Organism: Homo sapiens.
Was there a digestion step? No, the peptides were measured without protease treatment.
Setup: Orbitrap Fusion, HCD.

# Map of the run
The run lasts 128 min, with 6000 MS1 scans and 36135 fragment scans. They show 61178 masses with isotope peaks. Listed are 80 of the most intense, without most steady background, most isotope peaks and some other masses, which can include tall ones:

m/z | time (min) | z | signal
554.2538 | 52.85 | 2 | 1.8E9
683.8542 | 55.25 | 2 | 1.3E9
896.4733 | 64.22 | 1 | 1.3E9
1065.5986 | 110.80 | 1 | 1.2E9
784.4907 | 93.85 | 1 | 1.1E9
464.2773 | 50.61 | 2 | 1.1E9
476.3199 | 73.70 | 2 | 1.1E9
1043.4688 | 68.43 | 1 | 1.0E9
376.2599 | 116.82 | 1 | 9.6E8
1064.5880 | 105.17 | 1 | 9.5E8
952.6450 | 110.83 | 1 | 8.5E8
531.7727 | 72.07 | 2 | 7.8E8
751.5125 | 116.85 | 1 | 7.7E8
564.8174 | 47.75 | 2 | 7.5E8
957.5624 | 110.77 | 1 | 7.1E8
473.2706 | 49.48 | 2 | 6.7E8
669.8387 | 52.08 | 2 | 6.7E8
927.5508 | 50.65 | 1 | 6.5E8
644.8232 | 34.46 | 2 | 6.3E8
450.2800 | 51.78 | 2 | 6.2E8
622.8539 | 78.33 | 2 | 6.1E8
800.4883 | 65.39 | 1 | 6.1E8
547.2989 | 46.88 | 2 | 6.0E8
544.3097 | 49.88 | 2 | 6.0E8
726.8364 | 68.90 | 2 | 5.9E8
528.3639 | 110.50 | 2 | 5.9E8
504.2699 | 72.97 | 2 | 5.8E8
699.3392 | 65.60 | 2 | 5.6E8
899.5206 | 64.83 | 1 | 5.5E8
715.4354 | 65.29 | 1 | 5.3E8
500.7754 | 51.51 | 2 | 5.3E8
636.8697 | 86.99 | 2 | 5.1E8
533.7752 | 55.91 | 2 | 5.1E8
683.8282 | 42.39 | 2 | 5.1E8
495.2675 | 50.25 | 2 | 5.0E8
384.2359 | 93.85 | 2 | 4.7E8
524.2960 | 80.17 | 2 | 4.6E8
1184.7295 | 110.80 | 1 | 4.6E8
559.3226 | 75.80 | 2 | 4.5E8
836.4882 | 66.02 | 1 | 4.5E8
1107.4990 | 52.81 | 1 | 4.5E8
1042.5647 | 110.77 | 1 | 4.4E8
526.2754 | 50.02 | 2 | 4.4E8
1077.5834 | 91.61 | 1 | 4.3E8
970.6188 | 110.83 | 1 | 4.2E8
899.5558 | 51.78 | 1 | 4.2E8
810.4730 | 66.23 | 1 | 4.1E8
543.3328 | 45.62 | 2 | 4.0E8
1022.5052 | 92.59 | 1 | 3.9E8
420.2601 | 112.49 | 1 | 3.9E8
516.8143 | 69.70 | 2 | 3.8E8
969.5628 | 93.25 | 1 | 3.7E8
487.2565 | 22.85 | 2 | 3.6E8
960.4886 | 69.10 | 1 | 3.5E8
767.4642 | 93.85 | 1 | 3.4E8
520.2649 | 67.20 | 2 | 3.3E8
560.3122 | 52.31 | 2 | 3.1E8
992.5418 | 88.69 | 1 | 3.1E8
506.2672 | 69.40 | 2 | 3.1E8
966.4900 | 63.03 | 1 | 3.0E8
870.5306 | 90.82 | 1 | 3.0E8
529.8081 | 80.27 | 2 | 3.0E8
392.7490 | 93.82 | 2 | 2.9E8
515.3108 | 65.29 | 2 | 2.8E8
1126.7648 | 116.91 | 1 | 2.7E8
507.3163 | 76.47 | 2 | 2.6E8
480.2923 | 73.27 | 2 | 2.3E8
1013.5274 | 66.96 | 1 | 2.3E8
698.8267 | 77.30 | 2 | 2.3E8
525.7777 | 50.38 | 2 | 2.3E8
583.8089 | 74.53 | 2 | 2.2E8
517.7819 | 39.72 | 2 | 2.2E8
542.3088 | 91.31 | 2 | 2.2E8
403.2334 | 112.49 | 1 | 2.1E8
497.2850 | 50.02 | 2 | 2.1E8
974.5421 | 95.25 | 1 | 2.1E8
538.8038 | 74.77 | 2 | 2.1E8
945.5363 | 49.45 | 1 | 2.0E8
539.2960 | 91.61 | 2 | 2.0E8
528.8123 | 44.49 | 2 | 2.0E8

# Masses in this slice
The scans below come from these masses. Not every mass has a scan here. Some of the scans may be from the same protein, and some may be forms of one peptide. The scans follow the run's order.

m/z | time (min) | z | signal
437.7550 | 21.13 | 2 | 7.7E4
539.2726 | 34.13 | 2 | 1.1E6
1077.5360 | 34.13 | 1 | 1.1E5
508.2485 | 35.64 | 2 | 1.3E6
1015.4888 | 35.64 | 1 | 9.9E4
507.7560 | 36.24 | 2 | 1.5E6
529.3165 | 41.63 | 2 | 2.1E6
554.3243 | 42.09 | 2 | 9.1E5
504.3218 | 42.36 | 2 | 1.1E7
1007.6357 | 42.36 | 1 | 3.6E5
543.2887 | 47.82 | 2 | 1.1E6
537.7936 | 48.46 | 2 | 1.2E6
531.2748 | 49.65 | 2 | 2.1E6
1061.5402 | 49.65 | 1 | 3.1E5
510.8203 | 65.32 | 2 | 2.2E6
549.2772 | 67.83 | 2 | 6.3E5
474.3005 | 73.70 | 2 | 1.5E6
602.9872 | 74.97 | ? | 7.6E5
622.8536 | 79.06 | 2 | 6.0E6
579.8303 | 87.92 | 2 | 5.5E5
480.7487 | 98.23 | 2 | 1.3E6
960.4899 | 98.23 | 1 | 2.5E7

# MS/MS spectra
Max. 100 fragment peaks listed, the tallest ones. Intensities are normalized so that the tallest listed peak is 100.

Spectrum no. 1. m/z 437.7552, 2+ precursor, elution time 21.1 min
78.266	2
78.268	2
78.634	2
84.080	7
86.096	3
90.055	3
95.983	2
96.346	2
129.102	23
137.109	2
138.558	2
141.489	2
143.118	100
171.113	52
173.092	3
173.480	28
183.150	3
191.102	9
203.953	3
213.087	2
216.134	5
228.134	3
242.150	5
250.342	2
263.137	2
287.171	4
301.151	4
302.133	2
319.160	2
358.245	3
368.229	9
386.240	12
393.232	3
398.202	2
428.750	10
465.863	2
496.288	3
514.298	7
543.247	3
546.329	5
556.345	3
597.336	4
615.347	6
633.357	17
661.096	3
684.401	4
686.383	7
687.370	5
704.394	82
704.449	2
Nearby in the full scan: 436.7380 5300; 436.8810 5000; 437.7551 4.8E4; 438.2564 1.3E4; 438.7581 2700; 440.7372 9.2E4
Peak annotations:
  90.06 y1 +A
  191.10 y2 +T
  319.16 y3 +Q
  546.33 y5 +KV
  633.36 y6 +S
  704.39 y7 +A
  171.11 b2 +AV
  242.15 b3 +A
  556.35 b6 +SKV
  684.40 b7 +Q
  393.23 b8^2 +T
  173.09 y2-H2O
  301.15 y3-H2O
  302.13 y3-NH3
  615.35 y6-H2O
  686.38 y7-H2O
  687.37 y7-NH3
  143.12 a2
  428.75 precursor-H2O^2
  216.13 internal SK
  228.13 internal VQ
  287.17 internal ASK
  386.24 internal VASK
  84.08 imm(K-NH3)
Interpretation: AVASKVQTA, high, 95%

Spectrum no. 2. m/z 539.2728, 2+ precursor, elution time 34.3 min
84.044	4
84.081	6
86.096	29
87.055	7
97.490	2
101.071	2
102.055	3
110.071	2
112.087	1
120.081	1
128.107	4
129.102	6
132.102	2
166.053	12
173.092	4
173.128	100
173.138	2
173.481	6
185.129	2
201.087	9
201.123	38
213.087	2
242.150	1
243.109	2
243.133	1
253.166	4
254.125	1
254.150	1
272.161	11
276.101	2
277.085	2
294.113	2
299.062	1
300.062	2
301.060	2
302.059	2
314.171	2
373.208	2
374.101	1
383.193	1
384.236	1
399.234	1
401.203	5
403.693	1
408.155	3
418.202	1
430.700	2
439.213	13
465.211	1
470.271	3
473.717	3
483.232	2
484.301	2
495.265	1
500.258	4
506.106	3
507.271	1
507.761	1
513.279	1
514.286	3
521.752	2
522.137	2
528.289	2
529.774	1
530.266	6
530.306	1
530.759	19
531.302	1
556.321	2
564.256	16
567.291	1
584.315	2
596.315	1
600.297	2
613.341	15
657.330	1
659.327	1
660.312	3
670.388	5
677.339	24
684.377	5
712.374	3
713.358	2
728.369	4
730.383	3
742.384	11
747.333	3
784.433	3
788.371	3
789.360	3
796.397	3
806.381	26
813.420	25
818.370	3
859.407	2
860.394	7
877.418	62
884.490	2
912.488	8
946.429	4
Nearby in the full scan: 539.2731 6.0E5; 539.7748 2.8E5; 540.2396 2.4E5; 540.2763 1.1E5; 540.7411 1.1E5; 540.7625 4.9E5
Peak annotations:
  166.05 y1 +M[+15.9949]
  294.11 y2 +Q
  408.16 y3 +N
  564.26 y4 +R
  677.34 y5 +L
  806.38 y6 +E
  403.69 y6^2
  877.42 y7 +A
  439.21 y7^2
  201.12 b2 +SL
  272.16 b3 +A
  401.20 b4 +E
  514.29 b5 +L
  670.39 b6 +R
  784.43 b7 +N
  912.49 b8 +Q
  276.10 y2-H2O
  277.09 y2-NH3
  500.26 y4-CH4SO
  613.34 y5-CH4SO
  660.31 y5-NH3
  742.38 y6-CH4SO
  788.37 y6-H2O
  789.36 y6-NH3
  813.42 y7-CH4SO
  859.41 y7-H2O
  860.39 y7-NH3
  430.70 y7-NH3^2
  254.15 b3-H2O
  383.19 b4-H2O
  173.13 a2
  373.21 a4
  884.49 a8
  507.27 precursor-CH4SO^2
  530.27 precursor-H2O^2
  530.76 precursor-NH3^2
  173.09 internal AE-CO
  185.13 internal LA
  201.09 internal AE
  243.11 internal NQ
  243.13 internal EL
  314.17 internal LAE
  384.24 internal LRN
  399.23 internal ELR
  470.27 internal AELR
  513.28 internal ELRN
  84.04 imm(E-H2O)
  86.10 imm(L/I)
  87.06 imm(N)
  101.07 imm(Q)
  102.06 imm(E)
  112.09 imm(R-NH3)
Interpretation: SLAELRNQM[+15.9949], very high, 99%

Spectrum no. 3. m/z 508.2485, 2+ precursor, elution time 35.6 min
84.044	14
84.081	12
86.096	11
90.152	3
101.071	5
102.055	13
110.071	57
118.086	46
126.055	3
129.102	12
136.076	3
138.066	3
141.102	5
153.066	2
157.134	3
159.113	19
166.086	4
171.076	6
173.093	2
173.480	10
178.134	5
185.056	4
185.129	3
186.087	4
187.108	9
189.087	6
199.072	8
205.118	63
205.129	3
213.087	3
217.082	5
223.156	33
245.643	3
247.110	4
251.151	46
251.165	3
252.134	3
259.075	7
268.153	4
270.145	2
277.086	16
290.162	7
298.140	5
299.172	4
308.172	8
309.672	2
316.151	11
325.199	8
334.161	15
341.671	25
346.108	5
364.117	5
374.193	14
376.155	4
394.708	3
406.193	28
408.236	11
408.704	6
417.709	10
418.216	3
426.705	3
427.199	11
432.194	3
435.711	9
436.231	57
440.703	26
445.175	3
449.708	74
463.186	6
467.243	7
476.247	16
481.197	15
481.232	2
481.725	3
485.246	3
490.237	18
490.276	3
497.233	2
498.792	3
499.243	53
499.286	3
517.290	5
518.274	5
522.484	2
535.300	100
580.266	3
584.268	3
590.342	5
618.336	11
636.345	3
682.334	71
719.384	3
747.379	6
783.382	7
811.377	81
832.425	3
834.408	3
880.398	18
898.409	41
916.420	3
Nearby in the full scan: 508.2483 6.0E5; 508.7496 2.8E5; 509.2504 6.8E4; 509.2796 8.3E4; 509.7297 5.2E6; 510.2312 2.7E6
Peak annotations:
  118.09 y1 +V
  205.12 y2 +S
  334.16 y3 +E
  481.20 y4 +M[+15.9949]
  580.27 y5 +V
  251.15 b2 +HL
  308.17 b3 +G
  436.23 b4 +Q
  535.30 b5 +V
  268.15 b5^2
  682.33 b6 +M[+15.9949]
  341.67 b6^2
  811.38 b7 +E
  406.19 b7^2
  898.41 b8 +S
  449.71 b8^2
  187.11 y2-H2O
  316.15 y3-H2O
  463.19 y4-H2O
  290.16 b3-H2O
  418.22 b4-H2O
  517.29 b5-H2O
  518.27 b5-NH3
  618.34 b6-CH4SO
  747.38 b7-CH4SO
  834.41 b8-CH4SO
  880.40 b8-H2O
  440.70 b8-H2O^2
  223.16 a2
  408.24 a4
  783.38 a7
  476.25 precursor-CH4SO^2
  499.24 precursor-H2O^2
  186.09 internal GQ
  189.09 internal ES-CO
  199.07 internal ES-H2O
  217.08 internal ES
  247.11 internal VM[+15.9949]
  259.08 internal M[+15.9949]E-H2O
  277.09 internal M[+15.9949]E
  299.17 internal LGQ
  346.11 internal M[+15.9949]ES-H2O
  364.12 internal M[+15.9949]ES
  376.16 internal VM[+15.9949]E
  432.19 internal GQVM[+15.9949]
  84.04 imm(E-H2O)
  86.10 imm(L/I)
  101.07 imm(Q)
  102.06 imm(E)
  110.07 imm(H)
Interpretation: HLGQVM[+15.9949]ESV, very high, 99%

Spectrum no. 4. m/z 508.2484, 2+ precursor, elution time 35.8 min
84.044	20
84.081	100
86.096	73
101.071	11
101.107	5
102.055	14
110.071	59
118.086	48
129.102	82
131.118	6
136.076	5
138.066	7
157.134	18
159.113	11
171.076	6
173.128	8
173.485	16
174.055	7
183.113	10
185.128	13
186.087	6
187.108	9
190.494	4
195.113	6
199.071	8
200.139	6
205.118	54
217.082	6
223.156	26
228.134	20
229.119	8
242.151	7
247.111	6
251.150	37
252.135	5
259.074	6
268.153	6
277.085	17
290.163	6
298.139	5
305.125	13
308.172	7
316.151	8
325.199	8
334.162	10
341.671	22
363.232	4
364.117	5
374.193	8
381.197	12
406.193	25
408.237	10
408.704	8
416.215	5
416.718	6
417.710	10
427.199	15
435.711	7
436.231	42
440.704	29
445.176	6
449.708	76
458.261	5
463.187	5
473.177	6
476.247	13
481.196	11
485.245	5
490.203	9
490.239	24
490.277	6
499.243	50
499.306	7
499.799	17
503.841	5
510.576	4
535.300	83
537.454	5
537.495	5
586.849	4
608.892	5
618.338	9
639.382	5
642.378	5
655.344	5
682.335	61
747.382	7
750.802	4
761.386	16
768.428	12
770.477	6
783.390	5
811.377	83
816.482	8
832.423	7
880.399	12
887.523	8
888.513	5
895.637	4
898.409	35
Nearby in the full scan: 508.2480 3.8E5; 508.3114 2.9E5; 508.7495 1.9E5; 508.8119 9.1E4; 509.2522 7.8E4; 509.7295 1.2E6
The same precursor as scan 3 and at about the same time. Recurring here: scan 3's b7, b7^2, b8, b8^2, y1, y2, y3 and y4.
Peak annotations:
  118.09 y1 +V
  205.12 y2 +S
  334.16 y3 +E
  481.20 y4 +M[+15.9949]
  251.15 b2 +HL
  308.17 b3 +G
  436.23 b4 +Q
  535.30 b5 +V
  268.15 b5^2
  682.34 b6 +M[+15.9949]
  341.67 b6^2
  811.38 b7 +E
  406.19 b7^2
  898.41 b8 +S
  449.71 b8^2
  187.11 y2-H2O
  316.15 y3-H2O
  463.19 y4-H2O
  290.16 b3-H2O
  618.34 b6-CH4SO
  747.38 b7-CH4SO
  880.40 b8-H2O
  440.70 b8-H2O^2
  223.16 a2
  408.24 a4
  476.25 precursor-CH4SO^2
  499.24 precursor-H2O^2
  186.09 internal GQ
  199.07 internal ES-H2O
  200.14 internal QV-CO
  217.08 internal ES
  228.13 internal QV
  247.11 internal VM[+15.9949]
  259.07 internal M[+15.9949]E-H2O
  277.09 internal M[+15.9949]E
  364.12 internal M[+15.9949]ES
  84.04 imm(E-H2O)
  86.10 imm(L/I)
  101.07 imm(Q)
  102.06 imm(E)
  110.07 imm(H)
Interpretation: HLGQVM[+15.9949]ESV, very high, 99%

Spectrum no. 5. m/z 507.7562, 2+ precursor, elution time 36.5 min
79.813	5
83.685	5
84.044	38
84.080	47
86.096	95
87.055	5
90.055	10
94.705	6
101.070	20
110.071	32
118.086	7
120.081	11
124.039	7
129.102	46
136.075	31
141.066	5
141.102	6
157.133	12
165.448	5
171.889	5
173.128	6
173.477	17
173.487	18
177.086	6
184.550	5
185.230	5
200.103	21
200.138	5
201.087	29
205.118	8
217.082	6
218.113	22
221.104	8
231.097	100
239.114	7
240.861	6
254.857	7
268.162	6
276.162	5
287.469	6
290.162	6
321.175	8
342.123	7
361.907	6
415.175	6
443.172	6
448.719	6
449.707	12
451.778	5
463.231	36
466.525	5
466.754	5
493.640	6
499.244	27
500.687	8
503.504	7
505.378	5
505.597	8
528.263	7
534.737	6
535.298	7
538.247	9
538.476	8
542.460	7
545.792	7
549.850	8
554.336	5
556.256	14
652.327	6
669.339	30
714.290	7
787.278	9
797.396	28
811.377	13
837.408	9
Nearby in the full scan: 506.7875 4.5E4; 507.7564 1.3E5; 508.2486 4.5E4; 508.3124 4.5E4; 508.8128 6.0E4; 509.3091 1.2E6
Peak annotations:
  90.06 y1 +A
  218.11 y2 +Q
  342.12 b3 +GM[+15.9949]H
  443.17 b4 +T
  556.26 b5 +L
  669.34 b6 +L
  797.40 b7 +Q
  463.23 b8^2 +Q
  200.10 y2-H2O
  201.09 y2-NH3
  141.07 b2-CH4SO
  538.25 b5-H2O
  415.18 a4
  528.26 a5
  499.24 precursor-NH3^2
  84.04 imm(Q-NH3)
  86.10 imm(L/I)
  101.07 imm(Q)
  110.07 imm(H)
Interpretation: GM[+15.9949]HTLLQQA, very high, 99%

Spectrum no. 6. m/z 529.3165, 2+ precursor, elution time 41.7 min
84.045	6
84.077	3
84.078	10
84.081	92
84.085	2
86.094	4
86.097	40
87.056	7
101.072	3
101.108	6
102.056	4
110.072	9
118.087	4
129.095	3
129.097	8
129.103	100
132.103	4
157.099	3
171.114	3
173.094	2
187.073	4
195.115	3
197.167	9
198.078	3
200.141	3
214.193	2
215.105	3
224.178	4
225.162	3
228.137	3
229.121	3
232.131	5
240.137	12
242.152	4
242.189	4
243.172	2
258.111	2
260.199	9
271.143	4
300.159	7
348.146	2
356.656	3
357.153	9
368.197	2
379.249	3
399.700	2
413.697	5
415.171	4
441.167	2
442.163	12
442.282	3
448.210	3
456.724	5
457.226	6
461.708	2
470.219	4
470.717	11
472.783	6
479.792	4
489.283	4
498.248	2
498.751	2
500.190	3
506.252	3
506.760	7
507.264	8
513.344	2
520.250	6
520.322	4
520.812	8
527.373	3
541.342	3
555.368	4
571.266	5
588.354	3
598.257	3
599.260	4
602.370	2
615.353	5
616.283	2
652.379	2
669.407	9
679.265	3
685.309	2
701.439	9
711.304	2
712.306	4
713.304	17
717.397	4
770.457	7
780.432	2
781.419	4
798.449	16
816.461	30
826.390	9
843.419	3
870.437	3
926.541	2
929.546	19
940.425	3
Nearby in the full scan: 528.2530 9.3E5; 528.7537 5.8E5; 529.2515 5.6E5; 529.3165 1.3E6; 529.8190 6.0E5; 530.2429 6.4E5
Peak annotations:
  132.10 y1 +L
  260.20 y2 +K
  816.46 y7
  929.55 y8 +L
  242.19 b2 +KL
  541.34 b5 +GEL
  669.41 b6 +Q
  798.45 b7 +E
  926.54 b8 +K
  243.17 y2-NH3
  224.18 b2-H2O
  225.16 b2-NH3
  652.38 b6-NH3
  780.43 b7-H2O
  781.42 b7-NH3
  101.11 a1
  214.19 a2
  513.34 a5
  520.32 precursor-H2O^2
  520.81 precursor-NH3^2
  300.16 internal LGE
  84.05 imm(E-H2O)
  84.08 imm(K-NH3)
  86.10 imm(L/I)
  101.07 imm(Q)
  102.06 imm(E)
Interpretation: KLGELQEKL, very high, 99%

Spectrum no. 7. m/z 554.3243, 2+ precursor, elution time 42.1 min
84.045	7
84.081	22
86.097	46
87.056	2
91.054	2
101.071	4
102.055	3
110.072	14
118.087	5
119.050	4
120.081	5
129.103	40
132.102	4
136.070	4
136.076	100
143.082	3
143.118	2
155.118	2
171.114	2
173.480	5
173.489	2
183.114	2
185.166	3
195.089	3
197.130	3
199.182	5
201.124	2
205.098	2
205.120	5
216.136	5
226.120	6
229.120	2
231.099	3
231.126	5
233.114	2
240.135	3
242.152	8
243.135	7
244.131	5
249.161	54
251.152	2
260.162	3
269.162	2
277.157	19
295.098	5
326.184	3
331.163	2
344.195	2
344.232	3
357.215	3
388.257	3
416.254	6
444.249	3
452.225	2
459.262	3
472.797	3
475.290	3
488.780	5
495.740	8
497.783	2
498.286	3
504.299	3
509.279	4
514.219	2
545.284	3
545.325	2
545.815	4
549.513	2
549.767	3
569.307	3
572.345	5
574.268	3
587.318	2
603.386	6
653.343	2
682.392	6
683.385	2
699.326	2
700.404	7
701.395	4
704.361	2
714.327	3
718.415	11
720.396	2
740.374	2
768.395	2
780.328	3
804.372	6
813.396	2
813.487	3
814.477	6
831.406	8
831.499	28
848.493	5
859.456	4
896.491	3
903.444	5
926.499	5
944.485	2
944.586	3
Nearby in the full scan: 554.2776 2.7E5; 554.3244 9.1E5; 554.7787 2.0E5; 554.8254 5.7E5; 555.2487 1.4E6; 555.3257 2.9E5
Peak annotations:
  132.10 y1 +L
  260.16 y2 +Q
  388.26 y3 +K
  475.29 y4 +S
  603.39 y5 +K
  718.42 y6 +D
  831.50 y7 +L
  416.25 y7^2
  944.59 y8 +L
  472.80 y8^2
  277.16 b2 +YL
  720.40 b6
  848.49 b7 +K
  488.78 b8^2 +Q
  242.15 y2-H2O
  243.14 y2-NH3
  700.40 y6-H2O
  813.49 y7-H2O
  814.48 y7-NH3
  249.16 a2
  545.33 precursor-H2O^2
  545.82 precursor-NH3^2
  201.12 internal LD-CO
  216.14 internal KS
  229.12 internal LD
  244.13 internal DK
  326.18 internal SKQ-H2O
  331.16 internal DKS
  344.20 internal SKQ
  344.23 internal KSK
  357.22 internal LDK
  444.25 internal LDKS
  459.26 internal DKSK
  84.05 imm(Q-NH3)
  84.08 imm(K-NH3)
  86.10 imm(L/I)
  101.07 imm(Q)
  136.08 imm(Y)
Interpretation: YLLDKSKQL, very high, 99%

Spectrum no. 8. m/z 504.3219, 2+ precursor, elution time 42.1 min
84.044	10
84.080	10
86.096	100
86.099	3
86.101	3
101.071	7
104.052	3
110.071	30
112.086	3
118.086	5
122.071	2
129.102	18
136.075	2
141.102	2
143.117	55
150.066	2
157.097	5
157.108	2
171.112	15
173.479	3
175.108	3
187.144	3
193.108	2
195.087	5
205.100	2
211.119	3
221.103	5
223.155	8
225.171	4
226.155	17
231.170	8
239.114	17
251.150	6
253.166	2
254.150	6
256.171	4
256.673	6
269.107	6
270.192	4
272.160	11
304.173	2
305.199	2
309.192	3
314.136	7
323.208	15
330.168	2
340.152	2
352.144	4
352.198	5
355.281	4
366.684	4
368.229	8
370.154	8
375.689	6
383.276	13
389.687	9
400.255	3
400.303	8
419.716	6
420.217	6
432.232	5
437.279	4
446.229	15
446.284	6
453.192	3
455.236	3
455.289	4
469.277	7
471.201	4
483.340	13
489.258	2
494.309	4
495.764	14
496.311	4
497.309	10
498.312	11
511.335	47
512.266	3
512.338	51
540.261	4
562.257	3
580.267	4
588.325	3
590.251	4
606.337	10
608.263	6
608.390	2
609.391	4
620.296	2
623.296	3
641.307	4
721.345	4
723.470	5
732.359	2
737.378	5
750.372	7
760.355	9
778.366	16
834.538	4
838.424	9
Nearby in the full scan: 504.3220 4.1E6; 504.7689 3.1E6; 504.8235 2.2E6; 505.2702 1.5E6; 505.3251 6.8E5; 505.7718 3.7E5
Peak annotations:
  118.09 y1 +V
  175.11 y2 +G
  400.26 y4 +PK
  497.31 y5 +P
  270.19 b2 +RL
  383.28 b3 +L
  511.34 b4 +Q
  256.17 b4^2
  608.39 b5 +P
  157.10 y2-H2O
  253.17 b2-NH3
  494.31 b4-NH3
  355.28 a3
  483.34 a4
  323.21 internal PPK
  84.04 imm(Q-NH3)
  84.08 imm(K-NH3)
  86.10 imm(L/I)
  101.07 imm(Q)
  112.09 imm(R-NH3)
Interpretation: RLLQPPKGV, very high, 99%
Looks chimeric with: GLTMHTHIV, 2+, precursor 504.77. Ions: b2 171.11, y2 231.17, b3 272.16, y3 368.23, y4 469.28, b5 540.26, y5 606.34, b6 641.31, y6 737.38, b7 778.37, y7 838.42

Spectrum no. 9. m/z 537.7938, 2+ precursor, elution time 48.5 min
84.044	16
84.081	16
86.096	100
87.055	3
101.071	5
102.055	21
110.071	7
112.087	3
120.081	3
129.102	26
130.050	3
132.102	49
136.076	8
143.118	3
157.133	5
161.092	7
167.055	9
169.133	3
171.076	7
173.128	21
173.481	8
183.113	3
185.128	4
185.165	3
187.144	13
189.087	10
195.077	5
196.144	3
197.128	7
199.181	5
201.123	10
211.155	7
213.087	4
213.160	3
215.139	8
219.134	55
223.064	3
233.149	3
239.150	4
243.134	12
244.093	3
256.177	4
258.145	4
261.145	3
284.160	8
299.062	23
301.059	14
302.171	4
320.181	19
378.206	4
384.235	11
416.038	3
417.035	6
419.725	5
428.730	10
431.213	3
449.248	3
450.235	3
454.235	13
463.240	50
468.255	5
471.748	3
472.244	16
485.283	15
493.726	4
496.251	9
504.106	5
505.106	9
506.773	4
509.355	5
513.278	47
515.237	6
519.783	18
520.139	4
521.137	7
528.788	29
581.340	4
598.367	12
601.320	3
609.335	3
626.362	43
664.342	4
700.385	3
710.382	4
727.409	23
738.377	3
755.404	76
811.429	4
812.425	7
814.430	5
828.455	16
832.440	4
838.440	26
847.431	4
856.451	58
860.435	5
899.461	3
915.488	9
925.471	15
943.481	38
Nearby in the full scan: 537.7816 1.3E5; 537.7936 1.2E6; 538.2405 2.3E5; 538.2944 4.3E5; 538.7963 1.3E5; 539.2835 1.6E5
Peak annotations:
  132.10 y1 +L
  219.13 y2 +S
  320.18 y3 +T
  256.18 b2 +RV
  384.24 b3 +Q
  513.28 b4 +E
  626.36 b5 +L
  755.40 b6 +E
  378.21 b6^2
  856.45 b7 +T
  428.73 b7^2
  943.48 b8 +S
  472.24 b8^2
  201.12 y2-H2O
  302.17 y3-H2O
  431.21 y4-H2O
  239.15 b2-NH3
  496.25 b4-NH3
  609.34 b5-NH3
  738.38 b6-NH3
  838.44 b7-H2O
  419.73 b7-H2O^2
  925.47 b8-H2O
  463.24 b8-H2O^2
  485.28 a4
  598.37 a5
  727.41 a6
  828.46 a7
  915.49 a8
  528.79 precursor-H2O^2
  161.09 internal TS-CO
  171.08 internal TS-H2O
  189.09 internal TS
  243.13 internal EL
  84.04 imm(E-H2O)
  86.10 imm(L/I)
  101.07 imm(Q)
  102.06 imm(E)
  112.09 imm(R-NH3)
Interpretation: RVQELETSL, very high, 99%
Looks chimeric with: TLKEEVNEL, 2+, precursor 537.79. Ions: b2 215.14, y2 261.15, b5 601.32, b6 700.39, b7 814.43, y7 860.44

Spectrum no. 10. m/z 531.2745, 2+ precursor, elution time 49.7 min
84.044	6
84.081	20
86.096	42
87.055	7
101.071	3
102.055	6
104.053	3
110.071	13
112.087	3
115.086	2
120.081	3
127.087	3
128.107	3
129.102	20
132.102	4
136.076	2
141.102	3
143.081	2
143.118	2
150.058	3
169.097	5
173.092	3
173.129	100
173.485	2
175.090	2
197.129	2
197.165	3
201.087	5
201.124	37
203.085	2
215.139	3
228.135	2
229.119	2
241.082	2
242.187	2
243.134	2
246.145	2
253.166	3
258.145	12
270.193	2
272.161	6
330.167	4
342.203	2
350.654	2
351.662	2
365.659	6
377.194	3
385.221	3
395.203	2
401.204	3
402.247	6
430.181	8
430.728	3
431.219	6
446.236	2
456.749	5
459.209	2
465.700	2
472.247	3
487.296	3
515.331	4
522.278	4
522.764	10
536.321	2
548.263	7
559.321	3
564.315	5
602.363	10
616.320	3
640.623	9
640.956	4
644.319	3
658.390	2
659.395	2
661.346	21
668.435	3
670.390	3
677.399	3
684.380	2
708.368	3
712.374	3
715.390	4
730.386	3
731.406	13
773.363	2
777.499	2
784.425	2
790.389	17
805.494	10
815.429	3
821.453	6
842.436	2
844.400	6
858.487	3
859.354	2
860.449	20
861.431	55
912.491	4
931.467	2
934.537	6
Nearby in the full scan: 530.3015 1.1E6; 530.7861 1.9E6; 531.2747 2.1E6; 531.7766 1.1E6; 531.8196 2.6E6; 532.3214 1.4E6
Against scan 2, the neutral mass is about 16.00 Da lighter. Shared peaks include scan 2's b2, b3, b4, b6, b7 and b8. Moved by the same mass: that scan's y1 to 150.06, y4 to 548.26, y5 to 661.35, y6 to 790.39, y7 to 861.43.
Peak annotations:
  150.06 y1 +M
  548.26 y4 +RNQ
  661.35 y5 +L
  790.39 y6 +E
  861.43 y7 +A
  431.22 y7^2
  201.12 b2 +SL
  272.16 b3 +A
  401.20 b4 +E
  670.39 b6 +LR
  784.43 b7 +N
  912.49 b8 +Q
  456.75 b8^2
  644.32 y5-NH3
  773.36 y6-NH3
  844.40 y7-NH3
  173.13 a2
  522.76 precursor-NH3^2
  173.09 internal AE-CO
  201.09 internal AE
  215.14 internal EL-CO
  243.13 internal EL
  270.19 internal LR
  84.04 imm(E-H2O)
  86.10 imm(L/I)
  87.06 imm(N)
  101.07 imm(Q)
  102.06 imm(E)
  104.05 imm(M)
  112.09 imm(R-NH3)
Interpretation: SLAELRNQM, very high, 99%
Looks chimeric with: SLEESIRQV, 2+, precursor 530.79. Ions: y2 246.15, b3 330.17, y3 402.25, b4 459.21, y4 515.33, y5 602.36, y6 731.41, b7 815.43, y7 860.45

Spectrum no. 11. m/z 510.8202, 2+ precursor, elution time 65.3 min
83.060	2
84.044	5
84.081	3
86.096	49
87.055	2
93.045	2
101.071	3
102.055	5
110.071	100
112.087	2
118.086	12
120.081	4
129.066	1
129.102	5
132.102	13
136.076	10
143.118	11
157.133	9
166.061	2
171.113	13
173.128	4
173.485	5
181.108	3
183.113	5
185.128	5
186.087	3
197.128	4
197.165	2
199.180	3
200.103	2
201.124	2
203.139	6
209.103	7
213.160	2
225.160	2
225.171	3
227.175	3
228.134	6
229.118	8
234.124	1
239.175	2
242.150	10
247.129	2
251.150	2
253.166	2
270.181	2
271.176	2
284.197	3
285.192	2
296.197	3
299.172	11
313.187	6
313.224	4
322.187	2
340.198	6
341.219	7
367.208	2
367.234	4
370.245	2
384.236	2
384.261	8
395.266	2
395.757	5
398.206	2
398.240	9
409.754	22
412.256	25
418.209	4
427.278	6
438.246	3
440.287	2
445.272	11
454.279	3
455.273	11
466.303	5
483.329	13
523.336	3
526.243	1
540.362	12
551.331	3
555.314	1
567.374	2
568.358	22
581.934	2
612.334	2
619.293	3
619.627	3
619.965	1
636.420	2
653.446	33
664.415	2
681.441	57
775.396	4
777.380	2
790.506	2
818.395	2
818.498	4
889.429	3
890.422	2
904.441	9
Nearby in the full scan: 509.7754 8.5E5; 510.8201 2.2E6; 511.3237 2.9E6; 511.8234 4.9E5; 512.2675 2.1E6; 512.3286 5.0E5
Peak annotations:
  132.10 y1 +L
  203.14 y2 +A
  340.20 y3 +H
  384.24 b3 +RLN
  455.27 b4 +A
  568.36 b5 +L
  681.44 b6 +L
  818.50 b7 +H
  409.75 b7^2
  445.27 b8^2 +A
  185.13 y2-H2O
  322.19 y3-H2O
  253.17 b2-NH3
  367.21 b3-NH3
  438.25 b4-NH3
  551.33 b5-NH3
  664.42 b6-NH3
  427.28 a4
  540.36 a5
  653.45 a6
  790.51 a7
  181.11 internal HA-CO
  186.09 internal NA
  209.10 internal HA
  228.13 internal LN
  251.15 internal LH
  299.17 internal LNA
  412.26 internal LNAL
  86.10 imm(L/I)
  87.06 imm(N)
  110.07 imm(H)
  112.09 imm(R-NH3)
Interpretation: RLNALLHAL, high, 95%
Looks chimeric with: LLAEQGYEV, 2+, precursor 511.26. Ions: y1 118.09, b2 227.18, y2 247.13, b5 555.31, b6 612.33, b7 775.40, b8 904.44

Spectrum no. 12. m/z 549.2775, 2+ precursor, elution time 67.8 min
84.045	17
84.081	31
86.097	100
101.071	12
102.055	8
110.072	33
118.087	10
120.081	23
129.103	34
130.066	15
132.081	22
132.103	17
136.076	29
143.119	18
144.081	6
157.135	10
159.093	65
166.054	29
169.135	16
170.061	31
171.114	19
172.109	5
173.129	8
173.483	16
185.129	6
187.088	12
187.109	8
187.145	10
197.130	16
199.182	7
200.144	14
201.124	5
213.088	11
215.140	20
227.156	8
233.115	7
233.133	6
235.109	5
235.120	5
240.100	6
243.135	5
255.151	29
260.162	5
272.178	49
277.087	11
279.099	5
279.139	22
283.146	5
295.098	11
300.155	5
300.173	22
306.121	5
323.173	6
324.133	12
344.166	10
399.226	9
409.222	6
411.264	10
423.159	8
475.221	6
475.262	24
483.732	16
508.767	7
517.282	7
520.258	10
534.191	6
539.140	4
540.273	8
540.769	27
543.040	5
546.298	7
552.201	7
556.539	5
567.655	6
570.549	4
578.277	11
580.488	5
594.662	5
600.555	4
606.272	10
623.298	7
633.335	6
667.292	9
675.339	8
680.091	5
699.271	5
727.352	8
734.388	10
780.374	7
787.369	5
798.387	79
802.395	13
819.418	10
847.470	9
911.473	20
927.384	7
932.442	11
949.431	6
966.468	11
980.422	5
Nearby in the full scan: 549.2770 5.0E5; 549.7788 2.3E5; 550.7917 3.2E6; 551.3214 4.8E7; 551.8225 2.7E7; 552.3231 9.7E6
Peak annotations:
  132.10 y1 +I
  279.14 y2 +M[+15.9949]
  475.26 y4 +PV
  727.35 y6 +DH
  798.39 y7 +A
  911.47 y8 +L
  300.17 b2 +WL
  623.30 b5 +ADH
  819.42 b7 +PV
  483.73 b8^2 +M[+15.9949]
  215.14 y2-CH4SO
  411.26 y4-CH4SO
  734.39 y7-CH4SO
  780.37 y7-H2O
  847.47 y8-CH4SO
  272.18 a2
  517.28 precursor-CH4SO^2
  540.27 precursor-H2O^2
  540.77 precursor-NH3^2
  300.16 internal LAD
  324.13 internal ADH
  344.17 internal PVM[+15.9949]
  86.10 imm(L/I)
  110.07 imm(H)
  159.09 imm(W)
Interpretation: WLADHPVM[+15.9949]I, very high, 99%

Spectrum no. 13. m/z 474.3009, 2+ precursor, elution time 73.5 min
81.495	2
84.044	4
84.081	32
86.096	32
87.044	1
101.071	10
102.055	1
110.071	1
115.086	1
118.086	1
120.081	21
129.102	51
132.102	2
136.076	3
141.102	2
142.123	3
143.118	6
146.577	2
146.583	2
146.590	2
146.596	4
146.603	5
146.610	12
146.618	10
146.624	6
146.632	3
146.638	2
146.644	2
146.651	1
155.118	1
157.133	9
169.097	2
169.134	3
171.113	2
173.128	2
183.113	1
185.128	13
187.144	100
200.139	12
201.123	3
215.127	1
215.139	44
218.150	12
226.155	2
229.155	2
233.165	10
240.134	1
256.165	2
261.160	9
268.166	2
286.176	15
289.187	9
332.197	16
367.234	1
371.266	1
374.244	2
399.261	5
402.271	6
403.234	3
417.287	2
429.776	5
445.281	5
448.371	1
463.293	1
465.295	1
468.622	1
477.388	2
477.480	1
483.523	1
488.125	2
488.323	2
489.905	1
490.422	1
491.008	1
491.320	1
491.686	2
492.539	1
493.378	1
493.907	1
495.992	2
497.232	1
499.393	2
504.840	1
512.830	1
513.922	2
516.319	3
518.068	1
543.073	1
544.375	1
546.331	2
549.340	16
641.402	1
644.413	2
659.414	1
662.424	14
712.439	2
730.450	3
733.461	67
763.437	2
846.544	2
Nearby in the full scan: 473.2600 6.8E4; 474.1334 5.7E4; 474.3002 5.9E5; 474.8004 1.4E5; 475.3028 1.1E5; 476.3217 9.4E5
Peak annotations:
  218.15 y2 +KA
  289.19 y3 +A
  402.27 y4 +I
  549.34 y5 +F
  662.42 y6 +L
  733.46 y7 +A
  367.23 y7^2
  846.54 y8 +L
  215.14 b2 +TL
  286.18 b3 +A
  399.26 b4 +L
  546.33 b5 +F
  659.41 b6 +I
  730.45 b7 +A
  429.78 b8^2 +K
  200.14 y2-H2O
  201.12 y2-NH3
  268.17 b3-H2O
  641.40 b6-H2O
  712.44 b7-H2O
  187.14 a2
  371.27 a4
  465.30 precursor-H2O^2
  157.13 internal LA-CO
  185.13 internal LA
  233.17 internal LF-CO
  261.16 internal LF
  332.20 internal ALF
  374.24 internal LFI
  445.28 internal LALF
  84.08 imm(K-NH3)
  86.10 imm(L/I)
  120.08 imm(F)
Interpretation: TLALFIAKA, very high, 99%

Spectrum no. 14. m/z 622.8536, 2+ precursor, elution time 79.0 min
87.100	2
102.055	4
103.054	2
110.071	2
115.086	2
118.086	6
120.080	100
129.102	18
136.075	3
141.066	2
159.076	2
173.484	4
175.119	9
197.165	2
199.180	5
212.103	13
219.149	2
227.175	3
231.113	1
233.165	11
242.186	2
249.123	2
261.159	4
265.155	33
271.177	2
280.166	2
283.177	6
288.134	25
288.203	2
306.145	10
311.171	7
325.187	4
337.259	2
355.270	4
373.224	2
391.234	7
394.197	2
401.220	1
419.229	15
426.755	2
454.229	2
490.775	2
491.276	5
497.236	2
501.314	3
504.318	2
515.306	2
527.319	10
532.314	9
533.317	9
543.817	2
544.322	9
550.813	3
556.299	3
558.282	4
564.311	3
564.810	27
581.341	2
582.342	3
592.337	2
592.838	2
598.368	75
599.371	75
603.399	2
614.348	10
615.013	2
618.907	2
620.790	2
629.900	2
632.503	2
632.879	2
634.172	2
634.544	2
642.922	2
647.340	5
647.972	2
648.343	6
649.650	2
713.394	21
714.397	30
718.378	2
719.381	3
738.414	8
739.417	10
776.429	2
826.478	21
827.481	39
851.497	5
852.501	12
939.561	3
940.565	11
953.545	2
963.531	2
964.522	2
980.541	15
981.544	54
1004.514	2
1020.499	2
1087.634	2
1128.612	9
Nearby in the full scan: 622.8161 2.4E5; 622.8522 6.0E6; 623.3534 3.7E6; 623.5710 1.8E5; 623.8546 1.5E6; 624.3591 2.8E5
Peak annotations: nothing assigned
Interpretation: no reliable match
A peptide near this m/z would explain some peaks: KLIGDPNLEFV, 2+, precursor 622.85. Ions: y1 118.09, b2 242.19, y2 265.16, b3 355.27, y3 394.20, b5 527.32, y6 718.38, b7 738.41, b8 851.50, b9 980.54

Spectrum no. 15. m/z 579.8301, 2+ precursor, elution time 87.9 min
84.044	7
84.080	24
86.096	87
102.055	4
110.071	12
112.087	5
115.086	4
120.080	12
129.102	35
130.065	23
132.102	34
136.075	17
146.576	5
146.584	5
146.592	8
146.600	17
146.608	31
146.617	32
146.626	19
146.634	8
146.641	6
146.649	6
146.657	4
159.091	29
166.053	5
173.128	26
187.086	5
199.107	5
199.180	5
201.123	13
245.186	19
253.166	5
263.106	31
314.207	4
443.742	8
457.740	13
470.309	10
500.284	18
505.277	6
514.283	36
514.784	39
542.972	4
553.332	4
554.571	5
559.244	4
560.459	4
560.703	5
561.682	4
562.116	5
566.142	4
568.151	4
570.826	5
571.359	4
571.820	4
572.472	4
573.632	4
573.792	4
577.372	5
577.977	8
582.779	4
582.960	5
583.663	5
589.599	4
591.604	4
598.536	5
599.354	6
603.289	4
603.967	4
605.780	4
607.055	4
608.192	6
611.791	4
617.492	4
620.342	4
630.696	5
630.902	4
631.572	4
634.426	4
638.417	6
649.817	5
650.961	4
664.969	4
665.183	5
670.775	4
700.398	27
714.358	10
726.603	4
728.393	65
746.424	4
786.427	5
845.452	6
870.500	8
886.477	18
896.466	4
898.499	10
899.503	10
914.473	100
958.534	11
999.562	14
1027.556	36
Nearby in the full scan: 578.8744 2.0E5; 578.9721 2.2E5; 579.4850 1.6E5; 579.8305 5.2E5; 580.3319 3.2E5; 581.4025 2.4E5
Peak annotations:
  132.10 y1 +L
  245.19 y2 +L
  845.45 y6
  958.53 y7 +I
  201.12 b2 +SL
  314.21 b3 +I
  470.31 b4 +R
  599.35 b5 +E
  728.39 b6 +E
  914.47 b7 +W
  457.74 b7^2
  1027.56 b8 +L
  514.28 b8^2
  896.47 b7-H2O
  505.28 b8-H2O^2
  173.13 a2
  571.36 a5
  700.40 a6
  886.48 a7
  999.56 a8
  570.83 precursor-H2O^2
  84.04 imm(E-H2O)
  86.10 imm(L/I)
  102.06 imm(E)
  112.09 imm(R-NH3)
  159.09 imm(W)
  514.78 b8^2 13C
Interpretation: SLIREEWLL, very high, 99%

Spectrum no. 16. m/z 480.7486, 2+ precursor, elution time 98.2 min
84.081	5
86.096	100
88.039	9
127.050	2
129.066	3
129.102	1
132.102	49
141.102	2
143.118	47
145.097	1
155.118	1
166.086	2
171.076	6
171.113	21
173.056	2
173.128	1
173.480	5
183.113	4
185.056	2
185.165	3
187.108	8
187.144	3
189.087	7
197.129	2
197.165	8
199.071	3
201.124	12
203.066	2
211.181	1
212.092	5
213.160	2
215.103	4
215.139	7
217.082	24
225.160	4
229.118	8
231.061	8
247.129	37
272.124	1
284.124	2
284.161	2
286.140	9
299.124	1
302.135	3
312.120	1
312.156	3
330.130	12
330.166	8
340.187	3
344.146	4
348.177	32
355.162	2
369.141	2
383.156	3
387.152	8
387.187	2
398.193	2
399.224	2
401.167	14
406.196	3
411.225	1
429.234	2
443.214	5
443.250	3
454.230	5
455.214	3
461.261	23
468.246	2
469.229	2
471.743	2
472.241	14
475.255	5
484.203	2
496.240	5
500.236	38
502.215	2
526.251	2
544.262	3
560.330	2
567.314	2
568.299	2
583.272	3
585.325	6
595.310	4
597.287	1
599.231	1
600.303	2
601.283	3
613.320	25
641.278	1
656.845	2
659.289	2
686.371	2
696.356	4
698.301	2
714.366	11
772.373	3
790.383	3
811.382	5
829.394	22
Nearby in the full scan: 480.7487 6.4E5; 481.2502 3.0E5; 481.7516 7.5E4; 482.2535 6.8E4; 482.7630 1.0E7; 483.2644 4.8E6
Peak annotations:
  132.10 y1 +L
  247.13 y2 +D
  348.18 y3 +T
  461.26 y4 +I
  560.33 y5 +V
  790.38 y7 +DD
  171.11 b2 +GL
  286.14 b3 +D
  401.17 b4 +D
  500.24 b5 +V
  613.32 b6 +I
  714.37 b7 +T
  829.39 b8 +D
  229.12 y2-H2O
  330.17 y3-H2O
  443.25 y4-H2O
  772.37 y7-H2O
  383.16 b4-H2O
  595.31 b6-H2O
  696.36 b7-H2O
  811.38 b8-H2O
  143.12 a2
  472.24 a5
  585.33 a6
  686.37 a7
  471.74 precursor-H2O^2
  185.17 internal VI-CO
  187.11 internal DV-CO
  187.14 internal IT-CO
  189.09 internal TD-CO
  197.13 internal IT-H2O
  199.07 internal TD-H2O
  203.07 internal DD-CO
  213.16 internal VI
  215.10 internal DV
  215.14 internal IT
  217.08 internal TD
  231.06 internal DD
  330.13 internal DDV
  344.15 internal LDD
  429.23 internal DVIT
  443.21 internal LDDV
  86.10 imm(L/I)
  88.04 imm(D)
Interpretation: GLDDVITDL, very high, 99%

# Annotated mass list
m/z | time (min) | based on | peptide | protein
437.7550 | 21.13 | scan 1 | AVASKVQTA | CHMP1A
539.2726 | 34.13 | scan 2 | SLAELRNQM[+15.9949] | GOLGA2
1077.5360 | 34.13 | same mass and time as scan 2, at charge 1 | SLAELRNQM[+15.9949] | GOLGA2
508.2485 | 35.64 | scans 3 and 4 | HLGQVM[+15.9949]ESV | GOLGA2
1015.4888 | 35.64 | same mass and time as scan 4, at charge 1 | HLGQVM[+15.9949]ESV | GOLGA2
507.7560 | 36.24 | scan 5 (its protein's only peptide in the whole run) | GM[+15.9949]HTLLQQA | COMMD5 (rests on one peptide)
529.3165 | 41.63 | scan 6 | KLGELQEKL | GOLGA2
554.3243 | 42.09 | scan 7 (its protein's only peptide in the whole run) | YLLDKSKQL | SCAI (rests on one peptide)
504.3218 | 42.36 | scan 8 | RLLQPPKGV | ATAD1
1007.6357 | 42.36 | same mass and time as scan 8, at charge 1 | RLLQPPKGV | ATAD1
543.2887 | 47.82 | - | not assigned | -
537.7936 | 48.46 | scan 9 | RVQELETSL | GOLGA2
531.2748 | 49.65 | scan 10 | SLAELRNQM | GOLGA2
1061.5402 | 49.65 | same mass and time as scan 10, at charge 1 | SLAELRNQM | GOLGA2
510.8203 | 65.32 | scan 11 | RLNALLHAL | URB1
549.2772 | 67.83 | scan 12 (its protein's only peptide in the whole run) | WLADHPVM[+15.9949]I | IPO13 (rests on one peptide)
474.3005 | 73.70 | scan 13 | TLALFIAKA | URB1
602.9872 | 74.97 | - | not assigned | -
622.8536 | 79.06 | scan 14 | not assigned | -
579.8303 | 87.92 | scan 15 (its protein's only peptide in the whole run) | SLIREEWLL | ZKSCAN8 (rests on one peptide)
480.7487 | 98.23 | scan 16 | GLDDVITDL | ATAD1
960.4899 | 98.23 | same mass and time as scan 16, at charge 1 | GLDDVITDL | ATAD1

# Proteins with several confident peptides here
- Scans 2, 3, 4, 6, 9 and 10: 4 peptides of Golgin subfamily A member 2 (GOLGA2, Q08379). These scans cover residues 378-386, 431-446 and 583-591 of its 1002 residues.
- Scans 8 and 16: 2 peptides of Outer mitochondrial transmembrane helix translocase (ATAD1, Q8NBU5). These scans cover residues 95-103 and 121-129 of its 361 residues.
- Scans 11 and 13: 2 peptides of Nucleolar pre-ribosomal-associated protein 1 (URB1, O60287). These scans cover residues 1414-1422 and 1729-1737 of its 2271 residues.